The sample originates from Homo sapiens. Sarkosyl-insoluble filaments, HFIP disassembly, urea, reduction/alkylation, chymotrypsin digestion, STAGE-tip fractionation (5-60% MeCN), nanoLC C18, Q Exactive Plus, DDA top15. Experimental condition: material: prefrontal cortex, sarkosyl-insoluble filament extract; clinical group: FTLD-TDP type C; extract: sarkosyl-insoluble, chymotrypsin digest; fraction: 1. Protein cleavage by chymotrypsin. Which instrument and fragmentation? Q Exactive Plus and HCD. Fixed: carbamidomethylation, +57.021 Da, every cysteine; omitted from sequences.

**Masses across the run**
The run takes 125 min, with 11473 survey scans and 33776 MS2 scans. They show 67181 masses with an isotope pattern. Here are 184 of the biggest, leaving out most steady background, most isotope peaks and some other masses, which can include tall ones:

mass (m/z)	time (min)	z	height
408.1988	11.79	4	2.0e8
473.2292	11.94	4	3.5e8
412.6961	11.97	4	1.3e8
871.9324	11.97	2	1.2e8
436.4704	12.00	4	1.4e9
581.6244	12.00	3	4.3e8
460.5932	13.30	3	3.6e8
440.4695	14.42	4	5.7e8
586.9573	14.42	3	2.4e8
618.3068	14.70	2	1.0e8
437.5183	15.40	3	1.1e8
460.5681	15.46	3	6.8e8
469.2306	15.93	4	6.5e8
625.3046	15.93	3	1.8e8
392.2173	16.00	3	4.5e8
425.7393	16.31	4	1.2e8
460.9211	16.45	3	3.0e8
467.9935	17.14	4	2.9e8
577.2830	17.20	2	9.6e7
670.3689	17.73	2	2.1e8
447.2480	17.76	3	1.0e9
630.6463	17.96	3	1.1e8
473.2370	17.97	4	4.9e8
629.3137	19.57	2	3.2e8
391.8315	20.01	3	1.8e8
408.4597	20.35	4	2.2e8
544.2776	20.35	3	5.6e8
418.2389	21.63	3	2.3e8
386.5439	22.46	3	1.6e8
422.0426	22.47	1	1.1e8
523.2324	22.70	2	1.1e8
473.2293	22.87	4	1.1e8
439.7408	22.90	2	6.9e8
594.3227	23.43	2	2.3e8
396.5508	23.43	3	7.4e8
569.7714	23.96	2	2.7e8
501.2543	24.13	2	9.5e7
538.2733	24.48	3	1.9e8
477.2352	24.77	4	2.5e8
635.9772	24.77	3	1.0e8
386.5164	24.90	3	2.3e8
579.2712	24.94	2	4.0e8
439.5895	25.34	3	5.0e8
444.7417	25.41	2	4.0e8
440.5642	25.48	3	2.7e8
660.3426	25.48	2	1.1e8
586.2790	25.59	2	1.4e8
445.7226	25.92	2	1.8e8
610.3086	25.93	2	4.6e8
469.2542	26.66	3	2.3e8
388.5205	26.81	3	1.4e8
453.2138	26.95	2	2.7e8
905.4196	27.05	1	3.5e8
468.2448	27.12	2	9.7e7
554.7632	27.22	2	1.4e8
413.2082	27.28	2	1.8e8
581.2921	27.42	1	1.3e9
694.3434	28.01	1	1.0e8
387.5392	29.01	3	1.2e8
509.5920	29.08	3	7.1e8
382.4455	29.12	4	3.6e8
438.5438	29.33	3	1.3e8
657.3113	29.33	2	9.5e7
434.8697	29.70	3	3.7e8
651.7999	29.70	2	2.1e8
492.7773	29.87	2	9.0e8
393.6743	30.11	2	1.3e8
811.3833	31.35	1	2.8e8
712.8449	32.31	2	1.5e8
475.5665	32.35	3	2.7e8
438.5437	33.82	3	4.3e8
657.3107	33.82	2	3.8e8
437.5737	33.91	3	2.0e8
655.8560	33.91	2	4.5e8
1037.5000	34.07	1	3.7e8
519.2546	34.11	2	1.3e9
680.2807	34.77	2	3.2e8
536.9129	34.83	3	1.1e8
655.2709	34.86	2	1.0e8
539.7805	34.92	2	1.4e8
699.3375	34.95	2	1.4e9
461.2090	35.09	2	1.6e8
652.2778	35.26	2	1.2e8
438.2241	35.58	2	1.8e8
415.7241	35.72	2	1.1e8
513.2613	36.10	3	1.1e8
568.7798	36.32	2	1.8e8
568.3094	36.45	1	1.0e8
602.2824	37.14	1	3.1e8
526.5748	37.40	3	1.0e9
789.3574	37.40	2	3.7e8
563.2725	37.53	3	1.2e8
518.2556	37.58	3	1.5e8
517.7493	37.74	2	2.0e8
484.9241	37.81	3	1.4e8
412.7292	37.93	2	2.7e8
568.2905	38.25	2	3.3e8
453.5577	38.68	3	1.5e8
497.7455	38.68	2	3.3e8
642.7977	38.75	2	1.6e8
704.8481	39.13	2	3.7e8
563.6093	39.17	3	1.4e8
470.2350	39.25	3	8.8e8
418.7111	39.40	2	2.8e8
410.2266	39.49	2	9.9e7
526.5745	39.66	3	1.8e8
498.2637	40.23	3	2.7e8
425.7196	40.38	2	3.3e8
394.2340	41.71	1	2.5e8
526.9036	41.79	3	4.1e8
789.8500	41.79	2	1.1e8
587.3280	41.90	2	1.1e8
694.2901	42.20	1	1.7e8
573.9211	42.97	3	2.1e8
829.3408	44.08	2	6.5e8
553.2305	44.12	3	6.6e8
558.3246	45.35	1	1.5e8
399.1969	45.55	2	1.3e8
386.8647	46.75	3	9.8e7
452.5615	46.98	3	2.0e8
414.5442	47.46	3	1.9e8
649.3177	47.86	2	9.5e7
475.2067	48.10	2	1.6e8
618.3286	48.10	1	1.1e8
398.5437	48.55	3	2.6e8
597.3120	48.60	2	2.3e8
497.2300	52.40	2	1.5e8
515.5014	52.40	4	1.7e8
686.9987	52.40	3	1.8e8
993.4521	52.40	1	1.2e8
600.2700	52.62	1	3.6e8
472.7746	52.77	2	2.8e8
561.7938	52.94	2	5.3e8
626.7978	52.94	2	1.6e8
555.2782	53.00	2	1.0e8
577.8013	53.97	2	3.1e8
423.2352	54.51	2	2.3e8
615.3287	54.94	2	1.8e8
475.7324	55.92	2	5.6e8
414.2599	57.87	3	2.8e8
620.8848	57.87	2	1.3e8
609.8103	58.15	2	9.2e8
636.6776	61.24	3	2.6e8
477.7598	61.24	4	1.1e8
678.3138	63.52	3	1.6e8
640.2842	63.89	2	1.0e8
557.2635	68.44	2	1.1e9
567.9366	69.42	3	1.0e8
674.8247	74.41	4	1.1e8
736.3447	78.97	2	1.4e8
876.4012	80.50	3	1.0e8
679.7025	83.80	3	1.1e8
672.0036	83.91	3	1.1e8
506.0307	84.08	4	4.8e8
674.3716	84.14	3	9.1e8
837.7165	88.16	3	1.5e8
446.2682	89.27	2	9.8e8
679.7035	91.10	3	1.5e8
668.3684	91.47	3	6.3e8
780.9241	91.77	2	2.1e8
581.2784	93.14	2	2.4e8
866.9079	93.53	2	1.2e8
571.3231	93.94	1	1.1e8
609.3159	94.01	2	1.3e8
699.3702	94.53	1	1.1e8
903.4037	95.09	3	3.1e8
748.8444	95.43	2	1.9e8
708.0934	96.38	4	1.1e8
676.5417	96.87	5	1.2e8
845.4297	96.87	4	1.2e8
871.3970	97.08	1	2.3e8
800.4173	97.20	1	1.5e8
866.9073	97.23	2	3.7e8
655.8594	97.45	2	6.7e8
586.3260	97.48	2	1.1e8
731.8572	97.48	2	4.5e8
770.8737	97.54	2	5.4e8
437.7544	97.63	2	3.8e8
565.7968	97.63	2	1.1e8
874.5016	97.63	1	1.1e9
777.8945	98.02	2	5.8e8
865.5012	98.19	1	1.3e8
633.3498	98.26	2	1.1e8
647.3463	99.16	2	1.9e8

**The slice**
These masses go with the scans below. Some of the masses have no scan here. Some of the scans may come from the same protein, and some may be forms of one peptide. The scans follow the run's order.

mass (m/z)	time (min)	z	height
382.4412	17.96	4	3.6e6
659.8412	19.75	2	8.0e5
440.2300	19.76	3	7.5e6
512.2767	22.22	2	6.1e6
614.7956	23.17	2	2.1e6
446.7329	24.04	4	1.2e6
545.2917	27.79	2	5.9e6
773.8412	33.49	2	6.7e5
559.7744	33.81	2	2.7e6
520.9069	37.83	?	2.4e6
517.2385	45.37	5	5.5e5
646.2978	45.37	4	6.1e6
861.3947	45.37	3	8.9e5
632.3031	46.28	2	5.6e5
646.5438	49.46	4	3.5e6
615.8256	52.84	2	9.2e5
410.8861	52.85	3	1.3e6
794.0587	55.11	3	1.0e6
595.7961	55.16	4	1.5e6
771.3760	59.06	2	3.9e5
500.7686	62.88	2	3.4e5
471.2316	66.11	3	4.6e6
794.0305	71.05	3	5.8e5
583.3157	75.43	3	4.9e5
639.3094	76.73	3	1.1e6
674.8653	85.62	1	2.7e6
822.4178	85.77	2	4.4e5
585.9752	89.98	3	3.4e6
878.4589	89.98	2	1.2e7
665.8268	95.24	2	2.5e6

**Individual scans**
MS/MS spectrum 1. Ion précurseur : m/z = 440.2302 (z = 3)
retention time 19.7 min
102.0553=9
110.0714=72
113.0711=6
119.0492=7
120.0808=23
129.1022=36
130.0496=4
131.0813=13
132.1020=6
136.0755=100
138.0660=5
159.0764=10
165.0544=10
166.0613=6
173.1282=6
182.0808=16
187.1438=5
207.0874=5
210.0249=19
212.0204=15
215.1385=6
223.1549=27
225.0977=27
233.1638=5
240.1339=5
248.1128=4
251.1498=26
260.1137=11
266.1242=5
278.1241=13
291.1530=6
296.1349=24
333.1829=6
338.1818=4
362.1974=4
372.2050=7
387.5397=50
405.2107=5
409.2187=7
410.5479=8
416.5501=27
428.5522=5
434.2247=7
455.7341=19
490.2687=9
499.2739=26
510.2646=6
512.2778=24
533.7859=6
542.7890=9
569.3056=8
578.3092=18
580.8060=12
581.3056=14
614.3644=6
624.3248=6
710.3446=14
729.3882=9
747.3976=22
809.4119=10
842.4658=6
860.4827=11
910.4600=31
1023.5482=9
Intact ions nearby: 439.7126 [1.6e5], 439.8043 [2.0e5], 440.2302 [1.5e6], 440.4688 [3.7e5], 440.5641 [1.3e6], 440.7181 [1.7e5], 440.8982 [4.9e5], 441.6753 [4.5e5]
Annotation:
* 136.08 = immonium Y
* 110.07 = immonium H
* 387.54 = y9^3
* 910.46 = y7
* 416.55 = y10^3
* 225.10 = SH internal
* 223.15 = HI-CO internal
* 251.15 = HI internal
* 296.13 = b3
* 512.28 = y8^2
* 455.73 = y7^2
* 182.08 = y1
* 710.34 = y5
* 581.31 = y4
* 131.08 = a2
* 278.12 = b3-H2O
* 580.81 = y9^2
* 809.41 = y6
* 159.08 = b2
* 102.06 = immonium E
* 1023.55 = y8
* 569.31 = b10^2
* 434.22 = precursor-H2O^3
* 409.22 = b4
* 624.32 = y10^2
* 215.14 = IT internal
* 291.15 = y4^2
* 510.26 = b5
* 187.14 = IT-CO internal
* 405.21 = y6^2
* 207.09 = SH-H2O internal
* 338.18 = SHI internal
Assignment: ASHITVERKDY
Match confidence: 99%
From: Neurofilament medium polypeptide (NEFM, P07197)

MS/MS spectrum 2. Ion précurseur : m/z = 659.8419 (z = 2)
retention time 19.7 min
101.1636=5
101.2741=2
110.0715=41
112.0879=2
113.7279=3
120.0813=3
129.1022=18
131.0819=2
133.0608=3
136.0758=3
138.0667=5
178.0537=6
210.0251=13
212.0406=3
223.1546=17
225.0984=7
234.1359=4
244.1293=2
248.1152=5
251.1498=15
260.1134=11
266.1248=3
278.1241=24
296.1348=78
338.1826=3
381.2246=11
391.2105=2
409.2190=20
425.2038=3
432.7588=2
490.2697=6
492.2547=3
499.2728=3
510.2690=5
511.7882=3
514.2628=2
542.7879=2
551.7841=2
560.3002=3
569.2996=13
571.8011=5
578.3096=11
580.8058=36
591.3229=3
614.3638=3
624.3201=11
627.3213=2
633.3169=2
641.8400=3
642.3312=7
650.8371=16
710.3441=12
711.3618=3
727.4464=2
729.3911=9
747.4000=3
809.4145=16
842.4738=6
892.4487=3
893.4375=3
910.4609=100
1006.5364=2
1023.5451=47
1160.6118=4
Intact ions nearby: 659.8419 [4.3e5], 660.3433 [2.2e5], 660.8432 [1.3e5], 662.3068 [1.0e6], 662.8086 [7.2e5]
The same neutral mass as scan 1, in a different charge state and at about the same time. Shared peaks include that scan's b5, b10^2, y5, y6, y7, y8, y9^2 and y10^2.
Annotation:
* 910.46 = y7
* 296.13 = b3
* 1023.55 = y8
* 110.07 = immonium H
* 580.81 = y9^2
* 278.12 = b3-H2O
* 409.22 = b4
* 223.15 = HI-CO internal
* 809.41 = y6
* 650.84 = precursor-H2O^2
* 251.15 = HI internal
* 569.30 = b10^2
* 710.34 = y5
* 624.32 = y10^2
* 381.22 = a4
* 225.10 = SH internal
* 571.80 = y9-H2O^2
* 510.27 = b5
* 1160.61 = y9
* 591.32 = b6-H2O
* 560.30 = b10-H2O^2
* 511.79 = b9^2
* 492.25 = b5-H2O
* 338.18 = SHI internal
* 425.20 = y3
* 893.44 = y7-NH3
* 136.08 = immonium Y
* 892.45 = y7-H2O
* 112.09 = immonium R-NH3
* 244.13 = KD internal
* 391.21 = b4-H2O
* 131.08 = a2
Assignment: ASHITVERKDY
Match confidence: 99%
From: Neurofilament medium polypeptide (NEFM, P07197)

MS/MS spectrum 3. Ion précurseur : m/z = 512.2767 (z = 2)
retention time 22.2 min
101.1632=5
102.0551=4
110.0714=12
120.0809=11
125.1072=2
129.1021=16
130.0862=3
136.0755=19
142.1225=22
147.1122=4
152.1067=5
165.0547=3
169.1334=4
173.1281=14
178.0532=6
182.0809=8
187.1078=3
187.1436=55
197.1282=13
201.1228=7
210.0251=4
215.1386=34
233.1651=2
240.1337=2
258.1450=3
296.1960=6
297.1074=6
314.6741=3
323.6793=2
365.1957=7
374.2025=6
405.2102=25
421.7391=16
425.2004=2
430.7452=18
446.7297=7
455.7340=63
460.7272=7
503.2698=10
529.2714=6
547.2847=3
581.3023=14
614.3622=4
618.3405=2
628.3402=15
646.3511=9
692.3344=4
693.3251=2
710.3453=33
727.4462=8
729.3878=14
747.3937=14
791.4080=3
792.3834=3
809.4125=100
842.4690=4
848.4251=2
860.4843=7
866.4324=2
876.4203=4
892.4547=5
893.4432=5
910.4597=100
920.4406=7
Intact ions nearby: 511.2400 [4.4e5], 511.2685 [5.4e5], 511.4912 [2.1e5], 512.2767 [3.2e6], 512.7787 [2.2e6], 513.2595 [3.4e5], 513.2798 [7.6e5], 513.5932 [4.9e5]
Relative to scan 1, the neutral mass is about 295.13 Da lighter. The peaks in common include that scan's y1, y4, y5, y6, y6^2, y7 and y7^2. Moved by the same mass, divided by the ion's charge: that scan's b5 to 215.14 (b2 here), b10^2 to 421.74 (b7^2 here).
Annotation:
* 910.46 = y7
* 809.41 = y6
* 455.73 = y7^2
* 187.14 = a2
* 215.14 = b2
* 710.35 = y5
* 405.21 = y6^2
* 136.08 = immonium Y
* 421.74 = b7^2
* 581.30 = y4
* 173.13 = TV-CO internal
* 197.13 = b2-H2O
* 503.27 = precursor-H2O^2
* 182.08 = y1
* 727.45 = b6
* 201.12 = TV internal
* 446.73 = y7-H2O^2
* 296.20 = b3-H2O
* 529.27 = ERKD internal
* 297.11 = y2
* 892.45 = y7-H2O
* 102.06 = immonium E
* 842.47 = b7
* 692.33 = y5-H2O
* 792.38 = y6-NH3
* 791.41 = y6-H2O
* 425.20 = y3
* 693.33 = y5-NH3
Assignment: ITVERKDY
Match confidence: 99%
From: Neurofilament medium polypeptide (NEFM, P07197)

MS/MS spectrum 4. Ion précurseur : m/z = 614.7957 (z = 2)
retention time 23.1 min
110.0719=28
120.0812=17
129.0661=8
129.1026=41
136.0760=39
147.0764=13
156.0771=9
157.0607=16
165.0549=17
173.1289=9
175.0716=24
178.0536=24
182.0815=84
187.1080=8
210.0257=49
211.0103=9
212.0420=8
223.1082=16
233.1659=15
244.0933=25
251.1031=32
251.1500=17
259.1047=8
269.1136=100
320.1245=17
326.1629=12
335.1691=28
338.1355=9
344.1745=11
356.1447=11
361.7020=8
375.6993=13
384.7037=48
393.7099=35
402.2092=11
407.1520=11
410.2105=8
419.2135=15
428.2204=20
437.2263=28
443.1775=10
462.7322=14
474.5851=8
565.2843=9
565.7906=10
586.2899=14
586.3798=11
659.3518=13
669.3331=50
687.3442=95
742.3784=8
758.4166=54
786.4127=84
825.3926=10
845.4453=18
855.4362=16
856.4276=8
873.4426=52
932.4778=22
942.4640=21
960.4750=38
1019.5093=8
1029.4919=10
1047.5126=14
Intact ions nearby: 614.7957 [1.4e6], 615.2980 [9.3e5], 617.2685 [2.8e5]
Annotation:
* 269.11 = y2
* 687.34 = b7
* 786.41 = b8
* 182.08 = y1
* 758.42 = a8
* 873.44 = b9
* 669.33 = b7-H2O
* 384.70 = b8-H2O^2
* 136.08 = immonium Y
* 960.48 = b10
* 393.71 = b8^2
* 251.10 = y2-H2O
* 437.23 = b9^2
* 335.17 = b7-H2O^2
* 175.07 = SS internal
* 932.48 = a10
* 942.46 = b10-H2O
* 428.22 = b9-H2O^2
* 845.45 = a9
* 855.44 = b9-H2O
* 157.06 = SS-H2O internal
* 586.29 = b6
* 1047.51 = b11
* 147.08 = SS-CO internal
* 659.35 = a7
* 356.14 = y3
* 344.17 = b7^2
* 402.21 = b4
* 443.18 = y4
* 1029.49 = b11-H2O
* 338.14 = y3-H2O
* 187.11 = VS internal
* 1019.51 = a11
Assignment: SR[+14.0157]GSPSTVSSSY
Match confidence: 85%
Also possible: none of these [15%]
From: Neurofilament medium polypeptide (NEFM, P07197)

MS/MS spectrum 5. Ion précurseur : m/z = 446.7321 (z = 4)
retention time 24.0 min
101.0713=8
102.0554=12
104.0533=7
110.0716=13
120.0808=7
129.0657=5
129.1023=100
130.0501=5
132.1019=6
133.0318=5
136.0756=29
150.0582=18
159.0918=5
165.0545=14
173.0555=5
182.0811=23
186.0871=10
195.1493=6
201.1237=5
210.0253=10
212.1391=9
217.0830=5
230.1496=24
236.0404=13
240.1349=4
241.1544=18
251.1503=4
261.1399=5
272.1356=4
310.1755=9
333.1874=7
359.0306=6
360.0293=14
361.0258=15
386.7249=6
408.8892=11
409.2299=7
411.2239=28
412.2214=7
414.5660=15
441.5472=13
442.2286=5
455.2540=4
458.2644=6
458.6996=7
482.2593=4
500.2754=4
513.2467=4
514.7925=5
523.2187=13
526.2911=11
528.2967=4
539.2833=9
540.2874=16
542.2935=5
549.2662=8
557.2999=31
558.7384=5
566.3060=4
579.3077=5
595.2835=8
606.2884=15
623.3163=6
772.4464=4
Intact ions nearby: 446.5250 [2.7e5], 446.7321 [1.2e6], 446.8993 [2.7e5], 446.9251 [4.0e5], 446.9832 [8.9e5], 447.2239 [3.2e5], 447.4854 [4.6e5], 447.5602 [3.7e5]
Annotation:
* 557.30 = b11-NH3^2
* 136.08 = immonium Y
* 411.22 = y3
* 230.15 = b2
* 182.08 = y1
* 102.06 = immonium E
* 539.28 = y5
* 310.18 = y2
* 212.14 = b2-H2O
* 458.26 = b4
* 623.32 = b12^2
* 261.14 = y5-H2O^2
* 442.23 = precursor-H2O^4
* 482.26 = y4
* 500.28 = b9-NH3^2
* 528.30 = b10-H2O^2
Assignment: KTVEKITSEGGDGATKY
Match confidence: 90%
From: Neurofilament medium polypeptide (NEFM, P07197)

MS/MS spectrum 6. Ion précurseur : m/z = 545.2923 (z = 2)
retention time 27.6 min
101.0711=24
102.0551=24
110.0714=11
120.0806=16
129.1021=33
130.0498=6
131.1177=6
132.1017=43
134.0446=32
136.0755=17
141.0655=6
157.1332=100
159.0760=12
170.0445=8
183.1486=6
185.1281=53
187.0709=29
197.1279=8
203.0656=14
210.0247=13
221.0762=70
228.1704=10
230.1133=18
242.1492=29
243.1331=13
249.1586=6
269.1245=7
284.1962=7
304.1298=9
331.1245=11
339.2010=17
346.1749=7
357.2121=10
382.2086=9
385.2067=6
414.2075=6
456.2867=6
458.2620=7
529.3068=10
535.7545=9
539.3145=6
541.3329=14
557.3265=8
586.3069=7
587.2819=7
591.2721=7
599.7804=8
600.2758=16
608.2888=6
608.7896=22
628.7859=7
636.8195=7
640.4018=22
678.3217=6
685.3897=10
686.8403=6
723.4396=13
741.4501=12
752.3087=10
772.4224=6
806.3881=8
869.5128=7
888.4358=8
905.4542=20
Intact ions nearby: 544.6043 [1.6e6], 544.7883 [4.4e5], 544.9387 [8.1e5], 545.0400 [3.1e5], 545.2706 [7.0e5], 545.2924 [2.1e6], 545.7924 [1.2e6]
Annotation:
* 157.13 = a2
* 221.08 = y2
* 185.13 = b2
* 134.04 = y1
* 102.06 = immonium E
* 101.07 = immonium Q
* 640.40 = b6
* 905.45 = y8
* 230.11 = TQ internal
* 339.20 = VKE-H2O internal
* 541.33 = b5
* 203.07 = y2-H2O
* 723.44 = b7-H2O
* 741.45 = b7
* 331.12 = y3-H2O
* 228.17 = VK internal
* 357.21 = VKE internal
* 888.44 = y8-NH3
* 806.39 = y7
* 869.51 = b8
* 284.20 = b3
* 458.26 = KEVT internal
Assignment: AIVKEVTQSD
Match confidence: 99%
From: Neurofilament medium polypeptide (NEFM, P07197)

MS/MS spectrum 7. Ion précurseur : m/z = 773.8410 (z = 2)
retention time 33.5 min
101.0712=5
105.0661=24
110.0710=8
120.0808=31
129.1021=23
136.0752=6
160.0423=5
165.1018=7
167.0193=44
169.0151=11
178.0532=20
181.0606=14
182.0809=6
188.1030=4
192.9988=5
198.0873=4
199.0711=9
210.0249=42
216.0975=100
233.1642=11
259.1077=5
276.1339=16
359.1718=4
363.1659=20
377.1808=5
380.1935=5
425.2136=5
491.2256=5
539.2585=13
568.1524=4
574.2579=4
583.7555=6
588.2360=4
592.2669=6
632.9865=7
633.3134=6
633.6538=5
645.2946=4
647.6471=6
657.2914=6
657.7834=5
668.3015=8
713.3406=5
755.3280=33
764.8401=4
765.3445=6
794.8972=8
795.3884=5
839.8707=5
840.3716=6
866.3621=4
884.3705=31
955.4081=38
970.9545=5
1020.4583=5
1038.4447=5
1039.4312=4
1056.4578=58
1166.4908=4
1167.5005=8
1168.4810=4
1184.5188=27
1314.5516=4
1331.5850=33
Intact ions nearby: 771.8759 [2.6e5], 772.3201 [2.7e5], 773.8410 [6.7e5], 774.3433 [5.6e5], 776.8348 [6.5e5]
Annotation:
* 216.10 = b2
* 1056.46 = y9
* 955.41 = y8
* 1331.59 = y11
* 755.33 = y6
* 884.37 = y7
* 120.08 = immonium F
* 1184.52 = y10
* 363.17 = b3
* 276.13 = QF internal
* 539.26 = y4
* 199.07 = b2-NH3
* 668.30 = y5
* 1167.50 = y10-NH3
* 182.08 = y1
* 657.29 = y11-H2O^2
* 592.27 = b5
* 583.76 = y10-H2O^2
* 765.34 = precursor-H2O^2 13C
* 136.08 = immonium Y
* 425.21 = y3
* 377.18 = FQT internal
* 491.23 = b4
* 1038.44 = y9-H2O
* 657.78 = y11-NH3^2
* 101.07 = immonium Q
* 198.09 = b2-H2O
* 188.10 = a2
* 866.36 = y7-H2O
* 1166.49 = y10-H2O
* 764.84 = precursor-H2O^2
* 1314.55 = y11-NH3
* 1039.43 = y9-NH3
* 359.17 = FQT-H2O internal
* 645.29 = b6-H2O
* 574.26 = b5-H2O
Assignment: SQFQTAESENRSY
Match confidence: 99%
From: Myotubularin-related protein 5 (SBF1, O95248)

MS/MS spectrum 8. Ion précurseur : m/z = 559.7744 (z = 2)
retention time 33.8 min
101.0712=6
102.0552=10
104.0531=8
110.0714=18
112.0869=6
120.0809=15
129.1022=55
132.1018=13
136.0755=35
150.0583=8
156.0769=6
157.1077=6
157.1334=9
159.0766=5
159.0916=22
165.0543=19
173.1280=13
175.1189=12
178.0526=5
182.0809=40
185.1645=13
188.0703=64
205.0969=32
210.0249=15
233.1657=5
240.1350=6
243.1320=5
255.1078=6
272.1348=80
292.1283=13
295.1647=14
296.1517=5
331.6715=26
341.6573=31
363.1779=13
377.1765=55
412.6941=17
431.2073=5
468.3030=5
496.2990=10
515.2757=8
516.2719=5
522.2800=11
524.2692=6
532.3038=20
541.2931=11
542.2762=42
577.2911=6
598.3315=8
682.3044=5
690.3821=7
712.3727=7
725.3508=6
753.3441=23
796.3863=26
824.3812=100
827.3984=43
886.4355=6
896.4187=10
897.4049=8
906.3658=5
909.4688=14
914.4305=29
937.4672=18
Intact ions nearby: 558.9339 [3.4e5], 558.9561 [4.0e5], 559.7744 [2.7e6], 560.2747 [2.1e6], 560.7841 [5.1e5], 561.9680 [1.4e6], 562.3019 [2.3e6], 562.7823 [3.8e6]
Annotation:
* 824.38 = b7
* 377.18 = b6^2
* 182.08 = y1
* 136.08 = immonium Y
* 341.66 = b5^2
* 796.39 = a7
* 753.34 = b6
* 937.47 = b8
* 110.07 = immonium H
* 412.69 = b7^2
* 295.16 = y2
* 909.47 = a8
* 522.28 = b4
* 112.09 = immonium R-NH3
* 725.35 = a6
* 682.30 = b5
Assignment: RHIDCAAIY
Match confidence: 99%
From: Aldo-keto reductase family 1 member A1 (AKR1A1, P14550)

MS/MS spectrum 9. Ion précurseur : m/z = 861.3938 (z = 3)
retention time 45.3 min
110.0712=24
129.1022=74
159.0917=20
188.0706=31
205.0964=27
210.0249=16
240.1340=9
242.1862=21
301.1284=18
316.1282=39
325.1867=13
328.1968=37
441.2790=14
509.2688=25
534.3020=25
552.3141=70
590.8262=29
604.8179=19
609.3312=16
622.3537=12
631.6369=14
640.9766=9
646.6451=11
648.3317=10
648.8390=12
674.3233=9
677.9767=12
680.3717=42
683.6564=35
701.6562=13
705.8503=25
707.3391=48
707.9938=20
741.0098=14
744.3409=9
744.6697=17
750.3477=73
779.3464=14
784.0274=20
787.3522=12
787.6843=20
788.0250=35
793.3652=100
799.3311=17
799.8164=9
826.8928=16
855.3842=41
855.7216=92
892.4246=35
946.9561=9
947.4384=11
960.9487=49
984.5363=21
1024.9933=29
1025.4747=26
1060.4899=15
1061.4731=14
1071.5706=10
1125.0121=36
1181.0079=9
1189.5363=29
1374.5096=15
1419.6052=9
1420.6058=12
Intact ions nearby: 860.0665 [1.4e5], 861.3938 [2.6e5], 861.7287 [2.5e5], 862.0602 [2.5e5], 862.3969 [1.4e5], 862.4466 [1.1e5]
Annotation:
* 855.72 = precursor-NH3^3
* 960.95 = b16^2
* 855.38 = precursor-H2O^3
* 316.13 = y2-H2O
* 1125.01 = b19^2
* 892.42 = b15^2
* 1024.99 = b17^2
* 1189.54 = b20^2
* 205.10 = y1
* 705.85 = b12^2
* 110.07 = immonium H
* 984.54 = b8
* 159.09 = immonium W
* 604.82 = b10^2
* 799.33 = y6
* 826.89 = b14^2
* 1060.49 = b18^2
* 1374.51 = y11
* 648.84 = b11^2 13C
* 1071.57 = b9
* 648.33 = b11^2
* 799.82 = y13^2
* 1181.01 = b20-NH3^2
* 240.13 = b2-H2O
Assignment: KEIRSQLESHSDQNMHQAEEW
Match confidence: 99%
From: Neurofilament medium polypeptide (NEFM, P07197)

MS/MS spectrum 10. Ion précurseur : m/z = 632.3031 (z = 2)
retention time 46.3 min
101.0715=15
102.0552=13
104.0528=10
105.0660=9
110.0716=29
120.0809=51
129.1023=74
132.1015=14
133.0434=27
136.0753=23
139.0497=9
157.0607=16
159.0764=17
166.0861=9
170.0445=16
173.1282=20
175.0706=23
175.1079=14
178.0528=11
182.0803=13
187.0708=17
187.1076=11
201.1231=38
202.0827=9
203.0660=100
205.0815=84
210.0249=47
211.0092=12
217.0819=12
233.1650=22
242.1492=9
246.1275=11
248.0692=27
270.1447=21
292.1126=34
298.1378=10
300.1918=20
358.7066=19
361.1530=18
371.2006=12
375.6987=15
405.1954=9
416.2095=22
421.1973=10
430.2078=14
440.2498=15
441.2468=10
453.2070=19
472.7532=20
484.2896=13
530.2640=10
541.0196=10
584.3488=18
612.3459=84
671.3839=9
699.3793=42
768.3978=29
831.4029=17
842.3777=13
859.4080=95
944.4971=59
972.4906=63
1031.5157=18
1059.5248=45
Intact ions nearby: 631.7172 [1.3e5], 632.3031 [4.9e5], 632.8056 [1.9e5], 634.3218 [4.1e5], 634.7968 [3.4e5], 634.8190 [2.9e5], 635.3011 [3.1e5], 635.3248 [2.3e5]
Annotation:
* 859.41 = b7
* 205.08 = y2
* 612.35 = b5
* 972.49 = b8
* 944.50 = a8
* 1059.52 = b9
* 699.38 = b6
* 292.11 = y3
* 133.04 = immonium C(cam)
* 584.35 = a5
* 361.15 = SCL internal
* 187.07 = y2-H2O
* 101.07 = immonium Q
* 430.21 = b7^2
* 484.29 = b4
* 842.38 = b7-NH3
* 371.20 = b3
* 187.11 = a2
* 530.26 = b9^2
* 421.20 = b7-H2O^2
* 671.38 = a6
* 405.20 = y4
Assignment: VDRIQSCLSDA
Match confidence: 99%
From: Myotubularin-related protein 5 (SBF1, O95248)

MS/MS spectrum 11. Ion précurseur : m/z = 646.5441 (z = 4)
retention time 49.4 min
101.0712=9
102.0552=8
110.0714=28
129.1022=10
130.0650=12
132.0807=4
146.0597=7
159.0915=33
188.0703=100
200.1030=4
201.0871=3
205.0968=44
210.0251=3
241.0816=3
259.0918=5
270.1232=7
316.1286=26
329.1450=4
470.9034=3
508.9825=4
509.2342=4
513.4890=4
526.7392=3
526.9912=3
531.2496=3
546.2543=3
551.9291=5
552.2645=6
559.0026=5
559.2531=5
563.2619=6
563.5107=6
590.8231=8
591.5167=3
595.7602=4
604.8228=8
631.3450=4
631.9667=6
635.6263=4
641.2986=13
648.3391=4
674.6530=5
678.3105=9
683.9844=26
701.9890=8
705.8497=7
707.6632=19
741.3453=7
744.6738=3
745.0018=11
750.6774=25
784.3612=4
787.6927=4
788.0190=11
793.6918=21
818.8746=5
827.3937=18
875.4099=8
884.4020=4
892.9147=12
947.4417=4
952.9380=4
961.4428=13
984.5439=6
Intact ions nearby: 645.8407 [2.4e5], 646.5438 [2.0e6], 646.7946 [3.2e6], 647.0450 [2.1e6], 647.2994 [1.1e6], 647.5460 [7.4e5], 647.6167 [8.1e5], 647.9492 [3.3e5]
Against scan 9, this peptide measures about 0.99 Da heavier. The peaks in common include that scan's b8, b10^2, b11^2, b12^2 and y1. Moved by the same mass, divided by the ion's charge: that scan's b14^2 to 827.39, b15^2 to 892.91, b16^2 to 961.44.
Annotation:
* 205.10 = y1
* 159.09 = immonium W
* 110.07 = immonium H
* 683.98 = b17^3
* 316.13 = y2-H2O
* 750.68 = b19^3
* 793.69 = b20^3
* 707.66 = b18^3
* 827.39 = b14^2
* 961.44 = b16^2
* 641.30 = b16^3
* 892.91 = b15^2
* 101.07 = immonium Q
* 604.82 = b10^2
* 102.06 = immonium E
* 705.85 = b12^2
* 984.54 = b8
* 552.26 = b14^3 13C
* 818.87 = b14-NH3^2
* 551.93 = b14^3
* 259.09 = EE internal
* 884.40 = b15-NH3^2
* 648.34 = b11^2
* 329.15 = QAE internal
* 952.94 = b16-NH3^2
* 200.10 = QA internal
* 470.90 = b12^3
* 241.08 = EE-H2O internal
* 201.09 = AE internal
Assignment: KEIRSQLESHSDQN[+0.9840]MHQAEEW
Match confidence: 80%
Also possible: KEIRSQLESHSDQ[+0.9840]NMHQAEEW [20%]
The site of the modification is ambiguous.
From: Neurofilament medium polypeptide (NEFM, P07197)

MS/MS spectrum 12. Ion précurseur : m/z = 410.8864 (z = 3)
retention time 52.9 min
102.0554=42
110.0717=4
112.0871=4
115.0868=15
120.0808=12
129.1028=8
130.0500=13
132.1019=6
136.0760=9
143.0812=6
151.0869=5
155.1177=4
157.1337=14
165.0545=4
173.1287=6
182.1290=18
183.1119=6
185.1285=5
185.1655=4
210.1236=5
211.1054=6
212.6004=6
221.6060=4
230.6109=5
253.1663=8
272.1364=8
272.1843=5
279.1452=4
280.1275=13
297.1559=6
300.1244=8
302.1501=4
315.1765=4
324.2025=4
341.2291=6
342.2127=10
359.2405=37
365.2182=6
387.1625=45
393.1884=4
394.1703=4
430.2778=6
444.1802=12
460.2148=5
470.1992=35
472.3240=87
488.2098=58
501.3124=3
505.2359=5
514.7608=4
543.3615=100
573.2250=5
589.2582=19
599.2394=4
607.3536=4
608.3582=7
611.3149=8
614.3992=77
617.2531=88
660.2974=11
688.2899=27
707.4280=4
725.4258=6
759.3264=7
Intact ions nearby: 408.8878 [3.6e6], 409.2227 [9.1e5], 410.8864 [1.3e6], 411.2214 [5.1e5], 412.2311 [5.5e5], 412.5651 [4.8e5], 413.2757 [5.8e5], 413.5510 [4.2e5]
Annotation:
* 543.36 = y5
* 617.25 = b5
* 472.32 = y4
* 614.40 = y6
* 488.21 = b4
* 387.16 = b3
* 102.06 = immonium E
* 359.24 = y3
* 470.20 = b4-H2O
* 688.29 = b6
* 589.26 = a5
* 115.09 = AA-CO internal
* 660.30 = a6
* 342.21 = y3-NH3
* 300.12 = b5-H2O^2
* 272.14 = b2
* 759.33 = b7
* 143.08 = AA internal
* 725.43 = y7-H2O
* 132.10 = y1
* 341.23 = y3-H2O
* 460.21 = a4
* 185.13 = y2-H2O
* 272.18 = y5^2
* 599.24 = b5-H2O
* 514.76 = b9^2
* 112.09 = immonium R-NH3
Assignment: RDDTEAAIRAL
Match confidence: 99%
From: Neurofilament medium polypeptide (NEFM, P07197)

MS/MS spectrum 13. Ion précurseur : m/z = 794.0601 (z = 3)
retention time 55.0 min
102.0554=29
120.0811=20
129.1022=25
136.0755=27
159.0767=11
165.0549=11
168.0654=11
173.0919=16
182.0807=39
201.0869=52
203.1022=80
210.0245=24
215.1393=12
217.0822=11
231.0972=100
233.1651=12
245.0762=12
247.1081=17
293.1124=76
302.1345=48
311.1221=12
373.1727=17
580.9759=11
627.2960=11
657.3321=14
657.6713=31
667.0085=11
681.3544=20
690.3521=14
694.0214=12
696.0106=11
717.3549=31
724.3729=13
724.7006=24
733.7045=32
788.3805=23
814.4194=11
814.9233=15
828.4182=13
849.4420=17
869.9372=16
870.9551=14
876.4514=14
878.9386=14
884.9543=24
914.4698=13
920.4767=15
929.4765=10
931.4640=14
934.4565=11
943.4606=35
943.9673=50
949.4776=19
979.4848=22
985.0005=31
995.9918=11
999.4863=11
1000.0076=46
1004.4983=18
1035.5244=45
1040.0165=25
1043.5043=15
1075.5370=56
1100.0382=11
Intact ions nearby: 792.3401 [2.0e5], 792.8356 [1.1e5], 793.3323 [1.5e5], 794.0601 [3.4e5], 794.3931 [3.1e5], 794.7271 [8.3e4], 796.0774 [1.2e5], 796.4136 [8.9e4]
Annotation:
* 231.10 = b2
* 203.10 = a2
* 293.11 = y2-H2O
* 1075.54 = y19^2
* 201.09 = EA internal
* 943.97 = b17^2 13C
* 302.13 = b3
* 1000.01 = b18^2
* 1035.52 = b19^2
* 182.08 = y1
* 943.46 = b17^2
* 717.35 = y19^3
* 102.06 = immonium E
* 136.08 = immonium Y
* 1040.02 = y18^2
* 788.38 = precursor-NH3^3
* 681.35 = y12-H2O^2
* 1004.50 = y17^2
* 373.17 = b4
* 869.94 = b16-H2O^2
* 173.09 = EA-CO internal
* 814.92 = b15^2 13C
* 690.35 = y12^2
* 931.46 = y16-NH3^2
* 878.94 = b16^2
* 311.12 = y2
* 814.42 = b15^2
* 995.99 = y17-NH3^2
* 159.08 = SA internal
* 934.46 = y8-H2O
* 1100.04 = b20^2
Assignment: TEAAEQNKEAIRSAKEEIAEY
Match confidence: 99%
From: Neurofilament medium polypeptide (NEFM, P07197)

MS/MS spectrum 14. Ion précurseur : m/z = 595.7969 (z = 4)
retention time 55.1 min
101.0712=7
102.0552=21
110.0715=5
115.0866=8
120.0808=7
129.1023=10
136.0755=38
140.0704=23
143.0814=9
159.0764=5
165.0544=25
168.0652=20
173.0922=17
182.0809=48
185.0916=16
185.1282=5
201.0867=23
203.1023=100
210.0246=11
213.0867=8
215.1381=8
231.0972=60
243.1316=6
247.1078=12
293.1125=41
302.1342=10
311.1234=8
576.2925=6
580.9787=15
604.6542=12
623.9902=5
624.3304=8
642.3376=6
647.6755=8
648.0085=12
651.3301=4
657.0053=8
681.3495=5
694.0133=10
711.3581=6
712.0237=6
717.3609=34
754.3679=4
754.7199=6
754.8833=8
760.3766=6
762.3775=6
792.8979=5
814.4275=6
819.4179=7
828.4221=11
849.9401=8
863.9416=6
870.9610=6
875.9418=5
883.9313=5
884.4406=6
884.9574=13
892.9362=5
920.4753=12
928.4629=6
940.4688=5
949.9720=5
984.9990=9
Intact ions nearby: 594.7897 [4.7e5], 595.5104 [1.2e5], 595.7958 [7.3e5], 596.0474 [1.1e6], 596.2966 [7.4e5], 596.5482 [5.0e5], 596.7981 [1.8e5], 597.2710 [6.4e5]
Same neutral mass as scan 13, in a different charge state and at about the same time. The peaks in common include that scan's b2, b3, b15^2, y1, y2 and y19^3.
Annotation:
* 203.10 = a2
* 231.10 = b2
* 182.08 = y1
* 293.11 = y2-H2O
* 136.08 = immonium Y
* 717.36 = y19^3
* 201.09 = EA internal
* 102.06 = immonium E
* 173.09 = EA-CO internal
* 302.13 = b3
* 143.08 = AA internal
* 215.14 = EI-CO internal
* 213.09 = b2-H2O
* 754.88 = y13^2
* 311.12 = y2
* 115.09 = AA-CO internal
* 101.07 = immonium Q
* 760.38 = y20^3
* 243.13 = EI internal
* 814.43 = b15^2
* 681.35 = y12-H2O^2
* 159.08 = SA internal
* 185.13 = AI internal
Assignment: TEAAEQNKEAIRSAKEEIAEY
Match confidence: 90%
From: Neurofilament medium polypeptide (NEFM, P07197)

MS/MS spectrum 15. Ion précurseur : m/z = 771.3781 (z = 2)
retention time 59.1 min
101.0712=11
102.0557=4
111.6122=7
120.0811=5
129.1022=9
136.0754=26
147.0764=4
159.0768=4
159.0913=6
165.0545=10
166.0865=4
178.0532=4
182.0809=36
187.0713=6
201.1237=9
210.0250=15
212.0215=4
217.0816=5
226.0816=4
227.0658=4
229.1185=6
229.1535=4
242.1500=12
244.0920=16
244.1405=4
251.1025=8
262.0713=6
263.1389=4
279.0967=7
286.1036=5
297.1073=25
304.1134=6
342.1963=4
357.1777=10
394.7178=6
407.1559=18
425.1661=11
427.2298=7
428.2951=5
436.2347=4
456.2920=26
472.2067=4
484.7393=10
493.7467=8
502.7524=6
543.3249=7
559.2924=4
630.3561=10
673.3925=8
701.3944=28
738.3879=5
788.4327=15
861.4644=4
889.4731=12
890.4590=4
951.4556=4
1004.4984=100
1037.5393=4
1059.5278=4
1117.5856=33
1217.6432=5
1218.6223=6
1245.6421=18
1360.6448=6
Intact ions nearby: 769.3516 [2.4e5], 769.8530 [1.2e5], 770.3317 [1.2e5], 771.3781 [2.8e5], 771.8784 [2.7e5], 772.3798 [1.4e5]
Annotation:
* 1004.50 = b10
* 182.08 = y1
* 1117.59 = b11
* 701.39 = b7
* 136.08 = immonium Y
* 456.29 = b4
* 297.11 = y2
* 407.16 = y3-H2O
* 1245.64 = b12
* 244.09 = QD internal
* 788.43 = b8
* 889.47 = b9
* 242.15 = LQ internal
* 425.17 = y3
* 101.07 = immonium Q
* 630.36 = b6
* 357.18 = DLQ internal
* 201.12 = DL-CO internal
* 493.75 = b10-H2O^2
* 279.10 = y2-H2O
* 543.32 = b5
* 229.12 = DL internal
* 394.72 = b8^2
* 502.75 = b10^2
* 304.11 = STD internal
* 217.08 = TD internal
* 1217.64 = a12
* 428.30 = a4
* 286.10 = STD-H2O internal
* 342.20 = b7-H2O^2
* 559.29 = b11^2
* 436.23 = b9-H2O^2
* 244.14 = b2
* 159.08 = SA internal
* 472.21 = DLQD internal
Assignment: SRIVSSASTDLQDY
Match confidence: 99%
From: AP-2 complex subunit alpha-1 (AP2A1, O95782)

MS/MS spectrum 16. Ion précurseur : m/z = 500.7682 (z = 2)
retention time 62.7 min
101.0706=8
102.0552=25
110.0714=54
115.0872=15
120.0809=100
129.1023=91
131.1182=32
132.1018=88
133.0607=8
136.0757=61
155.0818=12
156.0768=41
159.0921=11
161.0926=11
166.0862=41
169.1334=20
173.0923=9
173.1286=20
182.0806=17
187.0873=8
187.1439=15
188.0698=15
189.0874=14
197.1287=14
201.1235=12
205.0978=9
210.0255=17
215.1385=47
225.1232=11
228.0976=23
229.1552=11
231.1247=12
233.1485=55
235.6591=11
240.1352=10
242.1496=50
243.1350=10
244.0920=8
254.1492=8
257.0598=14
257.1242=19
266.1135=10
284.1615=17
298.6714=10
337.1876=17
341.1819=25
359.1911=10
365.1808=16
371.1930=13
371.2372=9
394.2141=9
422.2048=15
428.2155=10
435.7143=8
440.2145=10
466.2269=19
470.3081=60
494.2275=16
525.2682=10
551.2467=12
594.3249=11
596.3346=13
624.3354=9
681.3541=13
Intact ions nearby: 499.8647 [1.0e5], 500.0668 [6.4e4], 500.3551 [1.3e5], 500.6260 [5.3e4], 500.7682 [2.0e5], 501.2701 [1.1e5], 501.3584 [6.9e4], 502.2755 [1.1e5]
Annotation:
* 132.10 = y1
* 233.15 = y2
* 242.15 = b2
* 215.14 = y2-H2O
* 102.06 = immonium E
* 341.18 = PVGS internal
* 681.35 = b7
* 371.19 = b3
* 225.12 = b2-NH3
* 525.27 = b5
* 359.19 = y4-H2O
* 428.22 = b4
* 624.34 = b6
* 254.15 = GPV internal
* 101.07 = immonium Q
Assignment: LQEGPVGSTL
Match confidence: 99%
From: Myotubularin-related protein 5 (SBF1, O95248)

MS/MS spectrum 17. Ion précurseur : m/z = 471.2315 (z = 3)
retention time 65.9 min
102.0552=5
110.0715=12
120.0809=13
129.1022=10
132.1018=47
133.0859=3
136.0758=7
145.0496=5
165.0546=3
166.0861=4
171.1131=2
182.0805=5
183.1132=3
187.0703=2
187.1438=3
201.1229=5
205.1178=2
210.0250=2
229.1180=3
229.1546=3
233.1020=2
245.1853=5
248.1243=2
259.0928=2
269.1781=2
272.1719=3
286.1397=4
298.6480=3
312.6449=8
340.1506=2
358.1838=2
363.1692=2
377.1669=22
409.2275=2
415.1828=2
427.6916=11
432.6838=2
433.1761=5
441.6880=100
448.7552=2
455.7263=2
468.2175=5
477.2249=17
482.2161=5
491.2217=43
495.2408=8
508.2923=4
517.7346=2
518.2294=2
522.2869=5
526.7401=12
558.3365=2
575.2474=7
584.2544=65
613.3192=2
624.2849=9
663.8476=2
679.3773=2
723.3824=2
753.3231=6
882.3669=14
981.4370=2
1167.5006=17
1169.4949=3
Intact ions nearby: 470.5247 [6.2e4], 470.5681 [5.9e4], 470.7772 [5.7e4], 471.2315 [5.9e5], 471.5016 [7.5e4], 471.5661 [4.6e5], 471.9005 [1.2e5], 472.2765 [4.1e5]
Annotation:
* 441.69 = b7^2
* 584.25 = b10^2
* 132.10 = y1
* 491.22 = b8^2
* 377.17 = b6^2
* 1167.50 = b10
* 882.37 = b7
* 110.07 = immonium H
* 526.74 = b9^2
* 624.28 = b5
* 495.24 = b4
* 312.64 = b5^2
* 575.25 = b10-H2O^2
* 753.32 = b6
* 245.19 = y2
* 482.22 = b8-H2O^2
* 102.06 = immonium E
* 433.18 = b7-NH3^2
* 201.12 = EV-CO internal
* 286.14 = VAD internal
* 229.12 = EV internal
* 517.73 = b9-H2O^2
* 259.09 = EE internal
* 981.44 = b8
* 432.68 = b7-H2O^2
* 518.23 = b9-NH3^2
* 248.12 = b4^2
* 171.11 = VA internal
* 358.18 = b3
* 415.18 = EVAD internal
* 187.07 = AD internal
Assignment: RSNHEEEVADLL
Match confidence: 99%
From: Neurofilament medium polypeptide (NEFM, P07197)

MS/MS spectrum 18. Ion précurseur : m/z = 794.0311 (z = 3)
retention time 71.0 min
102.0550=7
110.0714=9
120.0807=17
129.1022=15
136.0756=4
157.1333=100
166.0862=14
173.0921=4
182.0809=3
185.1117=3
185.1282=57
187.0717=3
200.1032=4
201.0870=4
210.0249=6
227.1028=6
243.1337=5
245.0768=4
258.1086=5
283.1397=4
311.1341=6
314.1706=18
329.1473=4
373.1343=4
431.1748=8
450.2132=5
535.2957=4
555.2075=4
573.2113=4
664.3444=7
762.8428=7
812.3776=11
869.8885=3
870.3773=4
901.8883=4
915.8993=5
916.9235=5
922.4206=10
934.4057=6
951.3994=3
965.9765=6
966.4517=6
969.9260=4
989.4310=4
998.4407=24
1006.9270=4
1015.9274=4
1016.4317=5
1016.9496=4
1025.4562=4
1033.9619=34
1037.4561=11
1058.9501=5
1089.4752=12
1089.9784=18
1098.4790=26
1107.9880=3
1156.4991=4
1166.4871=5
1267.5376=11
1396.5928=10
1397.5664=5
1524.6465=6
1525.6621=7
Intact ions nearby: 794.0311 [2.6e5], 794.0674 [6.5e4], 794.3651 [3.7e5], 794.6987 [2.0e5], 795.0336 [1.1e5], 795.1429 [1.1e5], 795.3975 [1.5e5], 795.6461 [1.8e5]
Annotation:
* 157.13 = a2
* 185.13 = b2
* 1033.96 = y18^2
* 1098.48 = y19^2
* 998.44 = y17^2
* 1089.98 = y19-NH3^2
* 314.17 = b3
* 120.08 = immonium F
* 166.09 = y1
* 1089.48 = y19-H2O^2
* 1267.54 = y10
* 812.38 = y13^2
* 1037.46 = y8
* 1396.59 = y11
* 922.42 = y7
* 102.06 = immonium E
* 762.84 = y12^2
* 664.34 = y5
* 934.41 = y15^2
* 1166.49 = y9
* 243.13 = IE internal
* 258.11 = EAG internal
* 201.09 = EA internal
* 329.15 = EAGA internal
* 969.93 = y16^2
* 373.13 = GAED internal
* 245.08 = ED internal
* 173.09 = EA-CO internal
* 989.43 = y17-H2O^2
* 535.30 = y4
* 200.10 = AGA internal
* 1025.46 = y18-NH3^2
* 869.89 = y14^2
* 1107.99 = b20^2
Assignment: AIEAGAEDVKETEDEEERNVF
Match confidence: 99%
From: Translational activator of cytochrome c oxidase 1 (TACO1, Q9BSH4)

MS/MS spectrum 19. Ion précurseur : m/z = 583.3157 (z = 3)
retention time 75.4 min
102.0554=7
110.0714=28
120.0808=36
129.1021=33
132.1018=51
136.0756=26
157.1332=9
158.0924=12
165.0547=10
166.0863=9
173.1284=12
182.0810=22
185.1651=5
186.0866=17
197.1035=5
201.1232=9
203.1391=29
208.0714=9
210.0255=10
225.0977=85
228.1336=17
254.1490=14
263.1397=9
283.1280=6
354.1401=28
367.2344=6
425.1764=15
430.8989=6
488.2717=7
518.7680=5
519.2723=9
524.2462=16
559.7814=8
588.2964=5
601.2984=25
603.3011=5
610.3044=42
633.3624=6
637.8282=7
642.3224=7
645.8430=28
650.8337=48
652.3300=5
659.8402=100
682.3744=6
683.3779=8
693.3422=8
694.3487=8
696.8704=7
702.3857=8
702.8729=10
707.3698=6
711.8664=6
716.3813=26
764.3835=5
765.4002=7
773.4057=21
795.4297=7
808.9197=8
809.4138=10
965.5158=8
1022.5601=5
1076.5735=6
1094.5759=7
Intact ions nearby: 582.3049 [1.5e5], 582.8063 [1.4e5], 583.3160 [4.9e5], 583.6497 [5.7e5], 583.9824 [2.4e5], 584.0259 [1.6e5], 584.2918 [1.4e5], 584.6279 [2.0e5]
Annotation:
* 659.84 = b12^2
* 225.10 = b2
* 132.10 = y1
* 650.83 = b12-H2O^2
* 610.30 = b11^2
* 203.14 = y2
* 110.07 = immonium H
* 354.14 = b3
* 716.38 = b13^2
* 601.30 = b11-H2O^2
* 773.41 = b14^2
* 186.09 = NA internal
* 228.13 = IN internal
* 524.25 = b5
* 425.18 = b4
* 158.09 = NA-CO internal
* 173.13 = TV-CO internal
* 201.12 = TV internal
* 559.78 = b10^2
* 808.92 = b15^2
* 102.06 = immonium E
* 707.37 = b13-H2O^2
* 197.10 = a2
Assignment: SHEAVKTHIDTVINAL
Match confidence: 99%
From: AP-2 complex subunit alpha-1 (AP2A1, O95782)

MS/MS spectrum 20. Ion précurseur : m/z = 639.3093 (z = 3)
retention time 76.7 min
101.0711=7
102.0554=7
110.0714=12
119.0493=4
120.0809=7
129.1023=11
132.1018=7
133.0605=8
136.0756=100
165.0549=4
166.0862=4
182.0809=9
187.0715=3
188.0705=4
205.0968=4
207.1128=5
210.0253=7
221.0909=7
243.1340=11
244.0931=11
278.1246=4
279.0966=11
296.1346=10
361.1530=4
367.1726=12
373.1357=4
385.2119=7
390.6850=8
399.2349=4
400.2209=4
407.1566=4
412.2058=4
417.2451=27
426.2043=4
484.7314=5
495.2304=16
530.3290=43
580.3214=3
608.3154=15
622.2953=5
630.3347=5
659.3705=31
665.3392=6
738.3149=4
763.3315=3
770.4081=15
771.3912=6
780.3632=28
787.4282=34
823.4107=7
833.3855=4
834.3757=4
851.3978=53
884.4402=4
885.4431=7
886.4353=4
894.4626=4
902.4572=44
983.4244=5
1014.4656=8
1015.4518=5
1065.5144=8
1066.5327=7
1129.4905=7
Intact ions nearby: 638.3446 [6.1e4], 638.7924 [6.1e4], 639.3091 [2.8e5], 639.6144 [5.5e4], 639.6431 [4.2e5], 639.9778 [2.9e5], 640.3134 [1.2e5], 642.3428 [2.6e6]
Annotation:
* 136.08 = immonium Y
* 851.40 = b9
* 902.46 = y7
* 530.33 = y4
* 787.43 = y6
* 659.37 = y5
* 780.36 = b8
* 417.25 = y3
* 495.23 = b5
* 608.32 = b6
* 770.41 = y6-NH3
* 367.17 = b4
* 110.07 = immonium H
* 279.10 = YD internal
* 243.13 = y2-H2O
* 244.09 = DQ internal
* 296.13 = b3
* 1065.51 = y8
* 390.69 = b8^2
* 1014.47 = b10
* 101.07 = immonium Q
* 385.21 = y6-H2O^2
* 823.41 = a9
* 102.06 = immonium E
* 1129.49 = b11
* 132.10 = y1
* 665.34 = b7
* 426.20 = b9^2
* 373.14 = DQE internal
* 278.12 = b3-H2O
* 400.22 = y3-NH3
* 884.44 = y7-H2O
* 833.39 = b9-H2O
* 399.23 = y3-H2O
* 834.38 = b9-NH3
* 407.16 = YDQ internal
* 763.33 = b8-NH3
* 187.07 = DA internal
* 580.32 = a6
Assignment: ASHAQLGDAYDQEIREL
Match confidence: 99%
From: Neurofilament medium polypeptide (NEFM, P07197)

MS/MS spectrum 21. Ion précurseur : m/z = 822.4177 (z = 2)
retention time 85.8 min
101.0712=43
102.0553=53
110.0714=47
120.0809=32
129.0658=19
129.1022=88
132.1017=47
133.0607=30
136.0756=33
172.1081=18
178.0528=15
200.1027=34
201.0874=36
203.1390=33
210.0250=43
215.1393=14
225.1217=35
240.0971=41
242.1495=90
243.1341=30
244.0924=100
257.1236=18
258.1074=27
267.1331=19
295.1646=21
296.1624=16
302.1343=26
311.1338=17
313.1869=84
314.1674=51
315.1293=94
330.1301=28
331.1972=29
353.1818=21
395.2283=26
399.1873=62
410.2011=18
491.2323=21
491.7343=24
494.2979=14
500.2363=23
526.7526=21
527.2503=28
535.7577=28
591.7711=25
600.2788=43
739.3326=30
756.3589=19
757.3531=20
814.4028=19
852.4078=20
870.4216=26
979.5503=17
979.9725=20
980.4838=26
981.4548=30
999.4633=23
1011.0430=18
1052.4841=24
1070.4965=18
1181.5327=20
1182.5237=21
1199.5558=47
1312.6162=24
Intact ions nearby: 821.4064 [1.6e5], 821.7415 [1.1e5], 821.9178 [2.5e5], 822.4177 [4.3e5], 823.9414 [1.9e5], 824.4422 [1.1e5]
Annotation:
* 313.19 = y3-H2O
* 102.06 = a1
* 314.17 = y3-NH3
* 1199.56 = b10
* 132.10 = y1
* 600.28 = b10^2
* 101.07 = immonium Q
* 240.10 = b2-H2O
* 203.14 = y2
* 981.45 = b8-H2O
* 739.33 = b6-H2O
* 331.20 = y3
* 330.13 = EAE internal
* 527.25 = b9-NH3^2
* 535.76 = b9^2
* 258.11 = b2
* 870.42 = b7
* 591.77 = b10-NH3^2
* 1052.48 = b9-H2O
* 1312.62 = b11
* 491.73 = b8-NH3^2
* 999.46 = b8
* 500.24 = b8^2
* 526.75 = b9-H2O^2
* 1182.52 = b10-NH3
* 491.23 = b8-H2O^2
* 757.35 = b6
* 852.41 = b7-H2O
* 1181.53 = b10-H2O
* 756.36 = b13^2
* 1070.50 = b9
Assignment: EQQNKEIEAEIQAL picked at isotope +1
Match confidence: 99%
From: Neurofilament medium polypeptide (NEFM, P07197)

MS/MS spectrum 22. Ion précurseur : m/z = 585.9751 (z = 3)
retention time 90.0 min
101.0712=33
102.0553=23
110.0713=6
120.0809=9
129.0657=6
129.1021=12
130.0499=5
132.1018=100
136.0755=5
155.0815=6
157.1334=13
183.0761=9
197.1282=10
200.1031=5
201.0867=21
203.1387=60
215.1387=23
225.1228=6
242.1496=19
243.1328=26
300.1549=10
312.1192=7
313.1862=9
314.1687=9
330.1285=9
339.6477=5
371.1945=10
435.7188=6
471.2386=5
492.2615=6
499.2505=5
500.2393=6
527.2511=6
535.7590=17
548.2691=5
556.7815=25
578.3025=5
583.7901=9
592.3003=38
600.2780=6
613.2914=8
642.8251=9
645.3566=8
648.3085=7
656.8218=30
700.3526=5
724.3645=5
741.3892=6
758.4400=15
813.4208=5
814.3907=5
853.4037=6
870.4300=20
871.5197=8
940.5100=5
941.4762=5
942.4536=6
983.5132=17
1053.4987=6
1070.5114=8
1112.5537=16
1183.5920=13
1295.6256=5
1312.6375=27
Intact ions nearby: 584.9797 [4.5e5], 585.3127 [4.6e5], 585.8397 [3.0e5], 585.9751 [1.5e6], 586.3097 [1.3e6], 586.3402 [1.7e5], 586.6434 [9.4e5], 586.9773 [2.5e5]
Annotation:
* 132.10 = y1
* 203.14 = y2
* 592.30 = b10^2
* 101.07 = immonium Q
* 656.82 = b11^2
* 1312.64 = b11
* 243.13 = b2
* 556.78 = b9^2
* 215.14 = a2
* 102.06 = immonium E
* 201.09 = EA internal
* 870.43 = b7
* 242.15 = IQ internal
* 983.51 = b8
* 1112.55 = b9
* 1183.59 = b10
* 371.19 = b3
* 330.13 = EAE internal
* 314.17 = y3-NH3
* 183.08 = EA-H2O internal
* 583.79 = b10-NH3^2
* 313.19 = y3-H2O
* 613.29 = b5
* 648.31 = b11-NH3^2
* 312.12 = EAE-H2O internal
* 225.12 = b2-H2O
* 853.40 = b7-NH3
* 435.72 = b7^2
* 492.26 = b8^2
* 741.39 = b6
* 548.27 = b9-NH3^2
* 200.10 = QA internal
* 499.25 = b4
* 724.36 = b6-NH3
Assignment: LEQQNKEIEAEIQAL
Match confidence: 99%
From: Neurofilament medium polypeptide (NEFM, P07197)
Another precursor seems to contribute: ADILIEREVL (2+), giving b3 300.15, y5 645.36, y6 758.44, y7 871.52, b8 940.51

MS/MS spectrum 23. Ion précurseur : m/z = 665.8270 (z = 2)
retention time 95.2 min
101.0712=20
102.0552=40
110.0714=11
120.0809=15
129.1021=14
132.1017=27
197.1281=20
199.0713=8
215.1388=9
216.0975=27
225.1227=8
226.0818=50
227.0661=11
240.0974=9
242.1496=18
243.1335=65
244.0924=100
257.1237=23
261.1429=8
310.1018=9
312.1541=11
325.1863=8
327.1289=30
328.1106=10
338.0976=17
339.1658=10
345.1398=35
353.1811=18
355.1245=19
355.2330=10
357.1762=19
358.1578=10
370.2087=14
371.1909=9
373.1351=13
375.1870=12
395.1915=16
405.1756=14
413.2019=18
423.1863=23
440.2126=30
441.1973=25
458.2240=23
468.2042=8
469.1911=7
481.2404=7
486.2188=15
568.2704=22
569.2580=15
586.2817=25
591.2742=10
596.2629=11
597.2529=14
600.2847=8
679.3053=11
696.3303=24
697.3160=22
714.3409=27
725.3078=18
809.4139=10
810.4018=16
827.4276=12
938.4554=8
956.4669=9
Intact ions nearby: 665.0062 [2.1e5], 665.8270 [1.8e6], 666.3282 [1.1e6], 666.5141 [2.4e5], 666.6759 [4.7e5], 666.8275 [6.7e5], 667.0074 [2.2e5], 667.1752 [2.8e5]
Annotation:
* 244.09 = b2
* 243.13 = y2-H2O
* 226.08 = b2-H2O
* 102.06 = immonium E
* 345.14 = b3
* 327.13 = b3-H2O
* 440.21 = b4-H2O
* 714.34 = b6
* 132.10 = y1
* 216.10 = a2
* 586.28 = b5
* 441.20 = b4-NH3
* 696.33 = b6-H2O
* 257.12 = QQ internal
* 458.22 = b4
* 568.27 = b5-H2O
* 697.32 = b6-NH3
* 101.07 = a1
* 197.13 = TI-H2O internal
* 355.12 = ENE-H2O internal
* 357.18 = y3-H2O
* 242.15 = IQ internal
* 353.18 = QLE-H2O internal
* 810.40 = b7-NH3
* 486.22 = y4-H2O
* 569.26 = b5-NH3
* 370.21 = IQQ internal
* 373.14 = ENE internal
* 827.43 = b7
* 375.19 = y3
* 227.07 = b2-NH3
* 809.41 = b7-H2O
* 328.11 = b3-NH3
* 358.16 = y3-NH3
* 956.47 = b8
* 215.14 = TI internal
* 371.19 = QLE internal
* 261.14 = y2
* 600.28 = y5-NH3
* 938.46 = b8-H2O
Assignment: QDTIQQLENEL
Match confidence: 99%
From: Neurofilament medium polypeptide (NEFM, P07197)

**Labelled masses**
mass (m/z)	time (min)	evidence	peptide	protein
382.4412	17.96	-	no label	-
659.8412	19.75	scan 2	ASHITVERKDY	NEFM
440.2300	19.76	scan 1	ASHITVERKDY	NEFM
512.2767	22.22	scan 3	ITVERKDY	NEFM
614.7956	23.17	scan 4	SR[+14.0157]GSPSTVSSSY	NEFM
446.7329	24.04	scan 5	KTVEKITSEGGDGATKY	NEFM
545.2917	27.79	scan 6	AIVKEVTQSD	NEFM
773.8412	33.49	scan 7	SQFQTAESENRSY	SBF1
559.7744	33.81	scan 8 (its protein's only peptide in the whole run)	RHIDCAAIY	AKR1A1 (rests on one peptide)
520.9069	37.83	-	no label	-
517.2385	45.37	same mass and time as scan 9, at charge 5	KEIRSQLESHSDQNMHQAEEW	NEFM
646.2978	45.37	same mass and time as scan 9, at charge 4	KEIRSQLESHSDQNMHQAEEW	NEFM
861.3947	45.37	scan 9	KEIRSQLESHSDQNMHQAEEW	NEFM
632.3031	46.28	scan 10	VDRIQSCLSDA	SBF1
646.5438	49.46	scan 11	KEIRSQLESHSDQN[+0.9840]MHQAEEW (site uncertain)	NEFM
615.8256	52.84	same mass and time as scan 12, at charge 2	RDDTEAAIRAL	NEFM
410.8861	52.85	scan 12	RDDTEAAIRAL	NEFM
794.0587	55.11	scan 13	TEAAEQNKEAIRSAKEEIAEY	NEFM
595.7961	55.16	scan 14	TEAAEQNKEAIRSAKEEIAEY	NEFM
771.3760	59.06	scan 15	SRIVSSASTDLQDY	AP2A1
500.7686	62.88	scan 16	LQEGPVGSTL	SBF1
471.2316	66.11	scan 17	RSNHEEEVADLL	NEFM
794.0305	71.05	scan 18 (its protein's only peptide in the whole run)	AIEAGAEDVKETEDEEERNVF	TACO1 (rests on one peptide)
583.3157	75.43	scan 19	SHEAVKTHIDTVINAL	AP2A1
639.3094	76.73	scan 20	ASHAQLGDAYDQEIREL	NEFM
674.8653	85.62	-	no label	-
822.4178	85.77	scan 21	EQQNKEIEAEIQAL picked at isotope +1	NEFM
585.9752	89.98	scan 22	LEQQNKEIEAEIQAL	NEFM
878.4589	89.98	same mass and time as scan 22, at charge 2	LEQQNKEIEAEIQAL	NEFM
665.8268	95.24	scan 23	QDTIQQLENEL	NEFM

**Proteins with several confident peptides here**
- Scans 1, 2, 3, 4, 5, 6, 9, 11, 12, 13, 14, 17, 20, 21, 22 and 23: 13 peptides of Neurofilament medium polypeptide (NEFM, P07197). These scans cover residues 41-52, 122-136, 141-157, 196-206, 235-246, 251-261, 271-291, 300-320, 360-370, 856-872 and 907-916 of its 916 residues.
- Scans 7, 10 and 16: 3 peptides of Myotubularin-related protein 5 (SBF1, O95248). These scans cover residues 1714-1723, 1753-1765 and 1858-1868 of its 1868 residues.
- Scans 15 and 19: 2 peptides of AP-2 complex subunit alpha-1 (AP2A1, O95782). These scans cover residues 234-247 and 362-377 of its 977 residues.